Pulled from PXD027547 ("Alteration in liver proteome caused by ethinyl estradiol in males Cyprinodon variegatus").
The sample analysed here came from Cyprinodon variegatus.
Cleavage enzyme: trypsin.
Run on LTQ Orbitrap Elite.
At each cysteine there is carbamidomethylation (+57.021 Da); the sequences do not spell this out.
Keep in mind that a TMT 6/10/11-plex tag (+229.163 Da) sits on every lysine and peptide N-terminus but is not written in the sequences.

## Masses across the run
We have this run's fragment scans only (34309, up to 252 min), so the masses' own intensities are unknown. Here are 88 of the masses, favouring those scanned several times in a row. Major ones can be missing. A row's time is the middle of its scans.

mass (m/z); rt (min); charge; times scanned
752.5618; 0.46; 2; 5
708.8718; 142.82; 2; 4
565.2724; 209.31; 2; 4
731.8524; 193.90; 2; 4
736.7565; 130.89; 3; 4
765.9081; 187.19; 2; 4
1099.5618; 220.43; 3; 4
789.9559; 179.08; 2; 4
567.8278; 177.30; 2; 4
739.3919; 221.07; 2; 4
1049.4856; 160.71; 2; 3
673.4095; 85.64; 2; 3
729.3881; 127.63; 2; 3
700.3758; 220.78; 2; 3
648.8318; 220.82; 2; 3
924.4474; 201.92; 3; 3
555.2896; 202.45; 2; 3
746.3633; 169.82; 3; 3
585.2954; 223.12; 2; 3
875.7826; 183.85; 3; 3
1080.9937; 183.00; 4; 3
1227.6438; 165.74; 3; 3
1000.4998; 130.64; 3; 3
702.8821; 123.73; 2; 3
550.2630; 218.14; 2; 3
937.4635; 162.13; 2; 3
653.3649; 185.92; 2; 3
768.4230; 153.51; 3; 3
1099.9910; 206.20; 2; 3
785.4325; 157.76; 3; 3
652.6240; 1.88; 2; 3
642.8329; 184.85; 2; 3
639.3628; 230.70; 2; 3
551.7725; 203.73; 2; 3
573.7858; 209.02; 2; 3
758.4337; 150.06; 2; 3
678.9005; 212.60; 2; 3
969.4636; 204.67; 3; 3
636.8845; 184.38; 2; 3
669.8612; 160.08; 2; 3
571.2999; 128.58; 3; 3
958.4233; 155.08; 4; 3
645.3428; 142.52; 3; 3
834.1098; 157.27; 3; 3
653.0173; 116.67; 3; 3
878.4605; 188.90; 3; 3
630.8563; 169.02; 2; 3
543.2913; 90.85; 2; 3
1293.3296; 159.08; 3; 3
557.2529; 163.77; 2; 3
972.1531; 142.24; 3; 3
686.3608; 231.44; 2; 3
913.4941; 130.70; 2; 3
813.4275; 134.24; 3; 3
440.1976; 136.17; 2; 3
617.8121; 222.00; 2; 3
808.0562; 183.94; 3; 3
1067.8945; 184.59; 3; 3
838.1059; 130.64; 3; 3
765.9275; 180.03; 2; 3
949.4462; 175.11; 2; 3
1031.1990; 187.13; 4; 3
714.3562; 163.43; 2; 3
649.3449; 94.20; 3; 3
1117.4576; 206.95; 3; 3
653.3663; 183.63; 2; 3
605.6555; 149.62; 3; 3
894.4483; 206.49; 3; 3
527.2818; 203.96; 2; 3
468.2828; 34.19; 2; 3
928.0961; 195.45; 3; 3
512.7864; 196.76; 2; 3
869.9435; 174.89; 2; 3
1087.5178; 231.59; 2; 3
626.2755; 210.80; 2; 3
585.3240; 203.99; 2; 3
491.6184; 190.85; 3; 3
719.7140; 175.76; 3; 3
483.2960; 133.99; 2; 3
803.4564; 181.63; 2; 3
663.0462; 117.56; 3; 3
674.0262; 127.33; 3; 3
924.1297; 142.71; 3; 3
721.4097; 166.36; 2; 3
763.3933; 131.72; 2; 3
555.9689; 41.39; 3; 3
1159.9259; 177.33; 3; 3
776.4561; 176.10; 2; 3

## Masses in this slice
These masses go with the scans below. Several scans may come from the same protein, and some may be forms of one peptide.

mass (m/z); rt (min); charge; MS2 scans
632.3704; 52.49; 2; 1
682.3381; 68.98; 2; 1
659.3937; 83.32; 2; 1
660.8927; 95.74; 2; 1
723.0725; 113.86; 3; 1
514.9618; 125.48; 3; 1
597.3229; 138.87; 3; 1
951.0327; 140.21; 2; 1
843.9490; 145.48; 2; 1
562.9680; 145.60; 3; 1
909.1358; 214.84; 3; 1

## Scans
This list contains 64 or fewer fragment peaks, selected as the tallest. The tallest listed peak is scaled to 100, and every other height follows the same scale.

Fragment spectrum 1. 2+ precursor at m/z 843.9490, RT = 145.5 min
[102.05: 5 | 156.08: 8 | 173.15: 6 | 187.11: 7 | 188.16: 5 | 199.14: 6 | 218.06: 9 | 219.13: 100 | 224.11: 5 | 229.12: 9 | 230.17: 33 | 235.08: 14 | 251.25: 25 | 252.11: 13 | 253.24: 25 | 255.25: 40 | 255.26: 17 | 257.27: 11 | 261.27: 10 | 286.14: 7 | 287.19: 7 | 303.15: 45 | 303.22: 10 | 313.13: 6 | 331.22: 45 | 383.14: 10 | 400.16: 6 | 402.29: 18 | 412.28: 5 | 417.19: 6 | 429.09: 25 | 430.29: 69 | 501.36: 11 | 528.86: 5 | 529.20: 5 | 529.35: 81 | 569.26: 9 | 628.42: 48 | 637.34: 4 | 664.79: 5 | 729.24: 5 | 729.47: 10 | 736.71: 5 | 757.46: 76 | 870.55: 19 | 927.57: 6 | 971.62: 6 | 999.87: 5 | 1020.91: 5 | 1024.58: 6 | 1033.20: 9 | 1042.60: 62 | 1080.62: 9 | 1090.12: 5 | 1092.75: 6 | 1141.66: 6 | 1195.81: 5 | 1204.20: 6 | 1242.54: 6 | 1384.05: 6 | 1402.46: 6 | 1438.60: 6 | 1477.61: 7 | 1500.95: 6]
Labelled peaks: 303.15 [y2], 417.19 [y3], 331.22 [b1], 430.29 [b2], 529.35 [b3], 628.42 [b4], 757.46 [b5], 870.55 [b6], 927.57 [b7], 1042.60 [b8], 1141.66 [b9], 400.16 [y3-NH3], 529.20 [y4-NH3], 412.28 [b2-H2O], 1024.58 [b8-H2O], 303.22 [a1], 402.29 [a2], 501.36 [a3], 729.47 [a5], 199.14 [int. VV], 224.11 [int. NH-CO], 229.12 [int. VE], 252.11 [int. NH], 286.14 [int. LGD], 102.05 [imm. E], 230.17 [cleaved tag]
Peptide call: TVVVELGDVENHF
Probability: 99%
Also possible: none
From: Aldehyde dehydrogenase 9 family, member A1a, tandem duplicate 2 (A0A3Q2CWT6)

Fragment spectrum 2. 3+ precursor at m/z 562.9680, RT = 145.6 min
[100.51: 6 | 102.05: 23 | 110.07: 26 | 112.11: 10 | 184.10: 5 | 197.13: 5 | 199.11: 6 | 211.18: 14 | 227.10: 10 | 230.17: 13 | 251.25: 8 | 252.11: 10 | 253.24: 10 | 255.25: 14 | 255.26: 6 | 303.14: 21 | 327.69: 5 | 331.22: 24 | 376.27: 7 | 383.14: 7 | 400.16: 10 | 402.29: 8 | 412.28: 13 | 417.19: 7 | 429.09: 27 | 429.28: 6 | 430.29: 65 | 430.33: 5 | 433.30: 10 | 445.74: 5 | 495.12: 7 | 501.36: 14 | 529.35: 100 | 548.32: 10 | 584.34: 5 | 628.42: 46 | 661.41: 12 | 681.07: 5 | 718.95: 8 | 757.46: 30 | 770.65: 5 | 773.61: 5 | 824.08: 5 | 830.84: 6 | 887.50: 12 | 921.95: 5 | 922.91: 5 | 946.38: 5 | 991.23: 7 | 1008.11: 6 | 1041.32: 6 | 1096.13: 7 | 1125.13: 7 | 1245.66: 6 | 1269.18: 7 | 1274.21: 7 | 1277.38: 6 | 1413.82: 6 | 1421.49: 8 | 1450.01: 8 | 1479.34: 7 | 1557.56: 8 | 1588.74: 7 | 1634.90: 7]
The same neutral mass as scan 1, in a different charge state and at about the same time. Recurring here: that scan's b1, b2, b3, b4, b5, y2 and y3.
Labelled peaks: 303.14 [y2], 417.19 [y3], 331.22 [b1], 430.29 [b2], 529.35 [b3], 628.42 [b4], 757.46 [b5], 400.16 [y3-NH3], 412.28 [b2-H2O], 402.29 [a2], 501.36 [a3], 252.11 [int. NH], 102.05 [imm. E], 110.07 [imm. H], 230.17 [cleaved tag]
Peptide call: TVVVELGDVENHF
Probability: 99%
Also possible: none
From: Aldehyde dehydrogenase 9 family, member A1a, tandem duplicate 2 (A0A3Q2CWT6)

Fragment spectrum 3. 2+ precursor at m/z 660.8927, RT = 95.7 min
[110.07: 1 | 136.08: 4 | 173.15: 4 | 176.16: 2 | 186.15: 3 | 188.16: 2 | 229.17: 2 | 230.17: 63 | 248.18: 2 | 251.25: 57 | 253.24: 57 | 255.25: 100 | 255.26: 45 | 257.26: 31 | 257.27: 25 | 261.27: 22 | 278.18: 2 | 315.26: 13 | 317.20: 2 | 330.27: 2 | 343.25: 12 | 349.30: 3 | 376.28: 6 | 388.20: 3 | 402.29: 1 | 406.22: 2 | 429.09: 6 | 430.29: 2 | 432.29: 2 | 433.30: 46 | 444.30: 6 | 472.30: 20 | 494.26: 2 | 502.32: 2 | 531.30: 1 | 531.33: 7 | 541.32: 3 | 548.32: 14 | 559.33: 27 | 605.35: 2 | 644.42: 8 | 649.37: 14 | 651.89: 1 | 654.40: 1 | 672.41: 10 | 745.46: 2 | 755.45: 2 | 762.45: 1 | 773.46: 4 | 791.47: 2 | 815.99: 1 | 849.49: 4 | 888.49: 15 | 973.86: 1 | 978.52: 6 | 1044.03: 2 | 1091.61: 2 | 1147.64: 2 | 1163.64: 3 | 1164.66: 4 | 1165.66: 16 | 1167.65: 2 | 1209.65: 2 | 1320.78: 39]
Labelled peaks: 376.28 [y1], 433.30 [y2], 548.32 [y3], 649.37 [y4], 762.45 [y5], 849.49 [y6], 978.52 [y7], 343.25 [b1], 472.30 [b2], 559.33 [b3], 672.41 [b4], 773.46 [b5], 888.49 [b6], 531.30 [y3-NH3], 541.32 [b3-H2O], 654.40 [b4-H2O], 755.45 [b5-H2O], 315.26 [a1], 444.30 [a2], 531.33 [a3], 644.42 [a4], 745.46 [a5], 651.89 [precursor-H2O++], 1320.78 [precursor], 230.17 [cleaved tag]
Peptide call: LESITN(deam)GK
Probability: 99%
Also possible: none
From: Aldehyde dehydrogenase 9 family, member A1a, tandem duplicate 2 (A0A3Q2CWT6)

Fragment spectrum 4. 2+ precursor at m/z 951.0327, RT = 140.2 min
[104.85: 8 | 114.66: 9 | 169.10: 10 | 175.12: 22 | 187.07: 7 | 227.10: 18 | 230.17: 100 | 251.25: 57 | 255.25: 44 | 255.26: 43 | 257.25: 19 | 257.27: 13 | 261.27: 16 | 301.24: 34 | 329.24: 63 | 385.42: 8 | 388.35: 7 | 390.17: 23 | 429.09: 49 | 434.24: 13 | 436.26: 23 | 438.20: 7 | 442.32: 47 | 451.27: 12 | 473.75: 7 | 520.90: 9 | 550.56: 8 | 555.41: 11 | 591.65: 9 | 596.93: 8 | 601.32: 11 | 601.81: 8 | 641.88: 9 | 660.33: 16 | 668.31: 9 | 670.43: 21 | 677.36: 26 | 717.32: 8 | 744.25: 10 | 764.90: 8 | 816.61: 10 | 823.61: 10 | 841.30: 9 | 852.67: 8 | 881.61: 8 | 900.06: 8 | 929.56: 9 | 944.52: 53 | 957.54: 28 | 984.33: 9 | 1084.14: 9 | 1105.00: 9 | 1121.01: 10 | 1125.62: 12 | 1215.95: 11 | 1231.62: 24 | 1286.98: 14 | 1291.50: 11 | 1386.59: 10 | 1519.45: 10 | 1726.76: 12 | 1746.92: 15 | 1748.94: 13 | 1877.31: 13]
Labelled peaks: 175.12 [y1], 451.27 [y3], 677.36 [y5], 944.52 [y8], 1231.62 [y11], 329.24 [b1], 442.32 [b2], 555.41 [b3], 670.43 [b4], 957.54 [b7], 1125.62 [b9], 434.24 [y3-NH3], 660.33 [y5-NH3], 301.24 [a1], 929.56 [a7], 390.17 [int. PEY], 230.17 [cleaved tag]
Peptide call: VLIDTGEPAVPEYIR
Probability: 99%
Also possible: none
From: Endoribonuclease LACTB2 (A0A3Q2DAD5)

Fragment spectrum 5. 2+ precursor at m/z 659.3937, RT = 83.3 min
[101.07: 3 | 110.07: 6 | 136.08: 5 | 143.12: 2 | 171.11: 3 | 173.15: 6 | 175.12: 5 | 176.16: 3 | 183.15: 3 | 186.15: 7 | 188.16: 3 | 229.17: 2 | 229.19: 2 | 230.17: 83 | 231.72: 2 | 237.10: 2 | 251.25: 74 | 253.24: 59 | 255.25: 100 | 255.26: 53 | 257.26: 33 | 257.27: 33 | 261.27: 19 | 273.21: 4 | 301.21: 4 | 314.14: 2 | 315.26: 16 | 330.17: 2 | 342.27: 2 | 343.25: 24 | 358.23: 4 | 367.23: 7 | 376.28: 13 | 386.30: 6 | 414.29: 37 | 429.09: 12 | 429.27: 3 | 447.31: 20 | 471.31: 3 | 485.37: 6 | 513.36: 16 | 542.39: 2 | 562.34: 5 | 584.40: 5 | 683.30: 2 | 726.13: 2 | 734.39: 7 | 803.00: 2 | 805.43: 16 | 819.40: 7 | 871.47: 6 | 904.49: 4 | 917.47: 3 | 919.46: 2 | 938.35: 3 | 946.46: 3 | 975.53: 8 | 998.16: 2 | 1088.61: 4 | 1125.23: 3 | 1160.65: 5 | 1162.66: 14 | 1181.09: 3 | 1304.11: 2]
Labelled peaks: 376.28 [y1], 447.31 [y2], 562.34 [y3], 734.39 [y5], 805.43 [y6], 904.49 [y7], 975.53 [y8], 343.25 [b1], 414.29 [b2], 513.36 [b3], 584.40 [b4], 871.47 [b7], 315.26 [a1], 386.30 [a2], 485.37 [a3], 230.17 [cleaved tag]
Peptide call: LAVAGDDAK
Probability: 99%
Also possible: none
From: Coronin (A0A3Q2FRE5)

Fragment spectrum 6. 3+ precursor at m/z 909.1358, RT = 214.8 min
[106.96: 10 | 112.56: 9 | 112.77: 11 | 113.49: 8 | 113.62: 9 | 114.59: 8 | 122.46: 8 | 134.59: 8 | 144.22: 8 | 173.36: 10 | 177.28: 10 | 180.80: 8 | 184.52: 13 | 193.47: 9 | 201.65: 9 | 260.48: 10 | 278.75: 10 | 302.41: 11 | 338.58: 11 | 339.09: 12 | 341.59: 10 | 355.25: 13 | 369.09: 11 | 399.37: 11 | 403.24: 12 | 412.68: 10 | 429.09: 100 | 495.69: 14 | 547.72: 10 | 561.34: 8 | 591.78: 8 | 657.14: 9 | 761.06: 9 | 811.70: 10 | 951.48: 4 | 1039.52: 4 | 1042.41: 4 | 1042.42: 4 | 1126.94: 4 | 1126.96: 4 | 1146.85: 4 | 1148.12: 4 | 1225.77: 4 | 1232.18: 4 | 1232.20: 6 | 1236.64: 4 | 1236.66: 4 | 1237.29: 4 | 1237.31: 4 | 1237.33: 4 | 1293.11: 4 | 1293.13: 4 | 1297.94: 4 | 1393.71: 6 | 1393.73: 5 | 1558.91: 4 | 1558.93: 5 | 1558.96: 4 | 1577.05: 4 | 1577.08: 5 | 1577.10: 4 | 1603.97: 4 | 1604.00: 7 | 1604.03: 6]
Labelled peaks: -
Peptide call: no reliable match

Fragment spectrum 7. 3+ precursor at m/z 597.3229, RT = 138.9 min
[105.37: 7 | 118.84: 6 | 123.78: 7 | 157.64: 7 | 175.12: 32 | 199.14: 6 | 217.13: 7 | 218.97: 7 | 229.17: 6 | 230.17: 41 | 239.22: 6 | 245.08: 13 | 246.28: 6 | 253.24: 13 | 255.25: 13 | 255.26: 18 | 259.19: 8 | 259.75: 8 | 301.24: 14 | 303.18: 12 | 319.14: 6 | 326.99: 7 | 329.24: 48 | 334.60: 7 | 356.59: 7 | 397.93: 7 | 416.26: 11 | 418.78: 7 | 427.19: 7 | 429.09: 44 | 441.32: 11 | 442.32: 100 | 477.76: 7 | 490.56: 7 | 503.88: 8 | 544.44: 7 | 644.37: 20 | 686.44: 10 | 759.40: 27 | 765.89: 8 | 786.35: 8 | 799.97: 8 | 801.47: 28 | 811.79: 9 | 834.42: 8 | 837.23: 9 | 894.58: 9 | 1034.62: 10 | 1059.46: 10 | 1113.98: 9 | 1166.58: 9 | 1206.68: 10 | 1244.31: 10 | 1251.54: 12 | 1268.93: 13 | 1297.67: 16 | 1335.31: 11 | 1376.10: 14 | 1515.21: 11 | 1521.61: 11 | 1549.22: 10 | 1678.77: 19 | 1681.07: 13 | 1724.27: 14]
Labelled peaks: 175.12 [y1], 303.18 [y2], 416.26 [y3], 644.37 [y5], 759.40 [y6], 329.24 [b1], 442.32 [b2], 686.44 [b4], 801.47 [b5], 301.24 [a1], 230.17 [cleaved tag]
Peptide call: VLPFDTEDEVIQR
Probability: 99%
Also possible: none
From: Aldehyde dehydrogenase 9 family, member A1a, tandem duplicate 2 (A0A3Q2CWT6)

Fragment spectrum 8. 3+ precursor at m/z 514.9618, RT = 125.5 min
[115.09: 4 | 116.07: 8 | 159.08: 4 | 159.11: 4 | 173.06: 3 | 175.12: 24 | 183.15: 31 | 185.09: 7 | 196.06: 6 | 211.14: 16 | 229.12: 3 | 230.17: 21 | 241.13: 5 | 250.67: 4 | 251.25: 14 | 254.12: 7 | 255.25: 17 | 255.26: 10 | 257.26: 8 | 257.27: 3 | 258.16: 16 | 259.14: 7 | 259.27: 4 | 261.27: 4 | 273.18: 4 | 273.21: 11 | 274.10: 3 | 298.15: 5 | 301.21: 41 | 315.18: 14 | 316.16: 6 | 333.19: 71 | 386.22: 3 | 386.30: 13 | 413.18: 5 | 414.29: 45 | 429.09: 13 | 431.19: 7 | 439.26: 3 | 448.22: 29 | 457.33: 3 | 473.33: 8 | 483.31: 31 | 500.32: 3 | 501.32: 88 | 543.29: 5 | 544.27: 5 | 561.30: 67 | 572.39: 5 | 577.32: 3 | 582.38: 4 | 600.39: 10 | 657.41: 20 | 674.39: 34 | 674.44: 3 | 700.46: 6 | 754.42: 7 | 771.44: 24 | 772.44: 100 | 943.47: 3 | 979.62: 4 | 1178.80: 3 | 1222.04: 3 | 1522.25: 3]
Labelled peaks: 175.12 [y1], 333.19 [y3], 448.22 [y4], 561.30 [y5], 674.39 [y6], 771.44 [y7], 386.22 [y7++], 301.21 [b1], 414.29 [b2], 501.32 [b3], 600.39 [b4], 657.41 [b5], 772.44 [b6], 258.16 [y2-H2O], 259.14 [y2-NH3], 315.18 [y3-H2O], 316.16 [y3-NH3], 431.19 [y4-NH3], 543.29 [y5-H2O], 544.27 [y5-NH3], 483.31 [b3-H2O], 582.38 [b4-H2O], 273.21 [a1], 386.30 [a2], 473.33 [a3], 572.39 [a4], 159.08 [int. GT], 173.06 [int. GD], 183.15 [int. PL-CO], 211.14 [int. PL], 229.12 [int. LD], 274.10 [int. DGT], 439.26 [int. DPLL], 230.17 [cleaved tag]
Peptide call: AISVGDPLLDGTR
Probability: 99%
Also possible: none
From: Aldehyde dehydrogenase 9 family, member A1a, tandem duplicate 2 (A0A3Q2CWT6)

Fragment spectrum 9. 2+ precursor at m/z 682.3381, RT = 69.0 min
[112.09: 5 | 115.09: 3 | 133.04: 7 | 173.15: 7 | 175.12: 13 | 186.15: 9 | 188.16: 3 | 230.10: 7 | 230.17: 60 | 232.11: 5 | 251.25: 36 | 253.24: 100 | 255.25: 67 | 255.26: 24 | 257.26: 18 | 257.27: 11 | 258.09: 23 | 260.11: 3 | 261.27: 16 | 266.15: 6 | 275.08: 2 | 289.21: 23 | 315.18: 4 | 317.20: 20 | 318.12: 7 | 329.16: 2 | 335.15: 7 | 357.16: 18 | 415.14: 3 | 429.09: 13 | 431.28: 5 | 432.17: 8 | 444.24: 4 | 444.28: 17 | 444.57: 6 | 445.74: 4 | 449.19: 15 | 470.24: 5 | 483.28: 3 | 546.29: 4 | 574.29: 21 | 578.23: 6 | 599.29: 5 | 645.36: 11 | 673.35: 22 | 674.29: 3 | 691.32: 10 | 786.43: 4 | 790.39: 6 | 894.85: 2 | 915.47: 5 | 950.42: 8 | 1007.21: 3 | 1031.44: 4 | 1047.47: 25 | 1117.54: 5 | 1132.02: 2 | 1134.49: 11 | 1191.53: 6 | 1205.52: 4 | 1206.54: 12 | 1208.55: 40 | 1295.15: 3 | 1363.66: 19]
Labelled peaks: 175.12 [y1], 335.15 [y2], 449.19 [y3], 578.23 [y4], 691.32 [y5], 790.39 [y6], 950.42 [y7], 1047.47 [y8], 317.20 [b1], 574.29 [b3], 673.35 [b4], 786.43 [b5], 915.47 [b6], 318.12 [y2-NH3], 432.17 [y3-NH3], 674.29 [y5-NH3], 289.21 [a1], 546.29 [a3], 645.36 [a4], 1363.66 [precursor], 357.16 [int. PCV], 470.24 [int. PCVL], 599.29 [int. PCVLE], 112.09 [imm. R-NH3], 133.04 [imm. C(cam)], 230.17 [cleaved tag]
Peptide call: SPCVLENCR
Probability: 99%
Also possible: none
From: Aldehyde dehydrogenase 9 family, member A1a, tandem duplicate 2 (A0A3Q2CWT6)

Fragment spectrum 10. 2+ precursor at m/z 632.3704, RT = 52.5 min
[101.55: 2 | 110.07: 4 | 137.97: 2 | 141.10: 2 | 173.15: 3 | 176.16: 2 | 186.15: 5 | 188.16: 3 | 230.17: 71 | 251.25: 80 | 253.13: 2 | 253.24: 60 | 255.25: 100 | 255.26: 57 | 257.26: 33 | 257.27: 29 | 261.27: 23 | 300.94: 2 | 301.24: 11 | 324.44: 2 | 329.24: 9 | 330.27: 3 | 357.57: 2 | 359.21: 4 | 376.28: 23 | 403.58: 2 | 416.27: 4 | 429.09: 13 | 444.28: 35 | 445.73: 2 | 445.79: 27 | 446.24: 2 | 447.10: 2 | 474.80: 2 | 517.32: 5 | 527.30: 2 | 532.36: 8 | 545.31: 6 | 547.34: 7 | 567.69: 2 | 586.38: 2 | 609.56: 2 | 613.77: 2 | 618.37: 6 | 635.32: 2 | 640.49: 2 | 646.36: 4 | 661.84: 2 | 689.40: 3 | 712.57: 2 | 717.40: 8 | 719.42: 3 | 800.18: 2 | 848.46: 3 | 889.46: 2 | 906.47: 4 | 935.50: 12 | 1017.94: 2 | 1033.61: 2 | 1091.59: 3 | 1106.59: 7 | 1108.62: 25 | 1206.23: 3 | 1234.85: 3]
Labelled peaks: 376.28 [y1], 547.34 [y3], 618.37 [y4], 719.42 [y5], 848.46 [y6], 935.50 [y7], 329.24 [b1], 416.27 [b2], 545.31 [b3], 646.36 [b4], 717.40 [b5], 527.30 [b3-H2O], 301.24 [a1], 517.32 [a3], 230.17 [cleaved tag]
Peptide call: VSETAGNK
Probability: 90%
Also possible: none
From: Endoribonuclease LACTB2 (A0A3Q2DAD5)

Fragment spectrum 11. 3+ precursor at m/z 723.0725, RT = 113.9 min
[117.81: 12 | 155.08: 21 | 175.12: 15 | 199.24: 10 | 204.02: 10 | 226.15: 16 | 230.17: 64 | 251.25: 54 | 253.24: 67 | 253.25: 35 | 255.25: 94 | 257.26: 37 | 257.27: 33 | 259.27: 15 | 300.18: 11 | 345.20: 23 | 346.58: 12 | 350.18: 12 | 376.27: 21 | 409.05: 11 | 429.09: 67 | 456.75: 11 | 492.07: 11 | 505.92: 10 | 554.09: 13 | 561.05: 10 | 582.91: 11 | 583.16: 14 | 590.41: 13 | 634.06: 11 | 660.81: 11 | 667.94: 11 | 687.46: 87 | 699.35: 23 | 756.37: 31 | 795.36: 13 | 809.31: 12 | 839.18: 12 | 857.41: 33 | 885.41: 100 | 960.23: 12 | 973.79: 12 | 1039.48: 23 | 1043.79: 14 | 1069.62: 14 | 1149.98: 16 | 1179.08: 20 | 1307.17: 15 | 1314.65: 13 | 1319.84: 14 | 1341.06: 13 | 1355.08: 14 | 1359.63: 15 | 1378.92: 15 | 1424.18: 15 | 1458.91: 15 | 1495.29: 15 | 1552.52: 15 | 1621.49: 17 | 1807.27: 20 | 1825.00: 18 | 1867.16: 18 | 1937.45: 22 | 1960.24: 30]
Labelled peaks: 376.27 [y1], 590.41 [y3], 687.46 [y4], 345.20 [b1], 699.35 [b4], 756.37 [b5], 885.41 [b6], 1039.48 [b8], 857.41 [a6], 230.17 [cleaved tag]
Peptide call: DPQEGEPGVQTIPLTK
Probability: 99%
Also possible: none
From: Macrophage stimulating 1 (A0A3Q2DW28)

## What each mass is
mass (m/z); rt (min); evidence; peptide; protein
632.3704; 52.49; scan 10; VSETAGNK; Endoribonuclease LACTB2 (A0A3Q2DAD5)
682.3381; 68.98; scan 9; SPCVLENCR; Aldehyde dehydrogenase 9 family, member A1a, tandem duplicate 2 (A0A3Q2CWT6)
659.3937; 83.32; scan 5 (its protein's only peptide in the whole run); LAVAGDDAK; Coronin (A0A3Q2FRE5) (rests on one peptide)
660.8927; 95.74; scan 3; LESITN(deam)GK; Aldehyde dehydrogenase 9 family, member A1a, tandem duplicate 2 (A0A3Q2CWT6)
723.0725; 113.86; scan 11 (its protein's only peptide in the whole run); DPQEGEPGVQTIPLTK; Macrophage stimulating 1 (A0A3Q2DW28) (rests on one peptide)
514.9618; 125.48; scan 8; AISVGDPLLDGTR; Aldehyde dehydrogenase 9 family, member A1a, tandem duplicate 2 (A0A3Q2CWT6)
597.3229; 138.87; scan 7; VLPFDTEDEVIQR; Aldehyde dehydrogenase 9 family, member A1a, tandem duplicate 2 (A0A3Q2CWT6)
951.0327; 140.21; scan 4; VLIDTGEPAVPEYIR; Endoribonuclease LACTB2 (A0A3Q2DAD5)
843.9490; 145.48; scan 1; TVVVELGDVENHF; Aldehyde dehydrogenase 9 family, member A1a, tandem duplicate 2 (A0A3Q2CWT6)
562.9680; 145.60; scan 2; TVVVELGDVENHF; Aldehyde dehydrogenase 9 family, member A1a, tandem duplicate 2 (A0A3Q2CWT6)
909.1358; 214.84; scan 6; unknown; -

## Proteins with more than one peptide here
- Scans 1, 2, 3, 7, 8 and 9: 5 peptides of Aldehyde dehydrogenase 9 family, member A1a, tandem duplicate 2 (A0A3Q2CWT6). These scans cover residues 105-112, 325-337, 385-393, 410-422 and 493-505 of its 505 residues.
- Scans 4 and 10: 2 peptides of Endoribonuclease LACTB2 (A0A3Q2DAD5). These scans cover residues 43-57 and 109-116 of its 287 residues.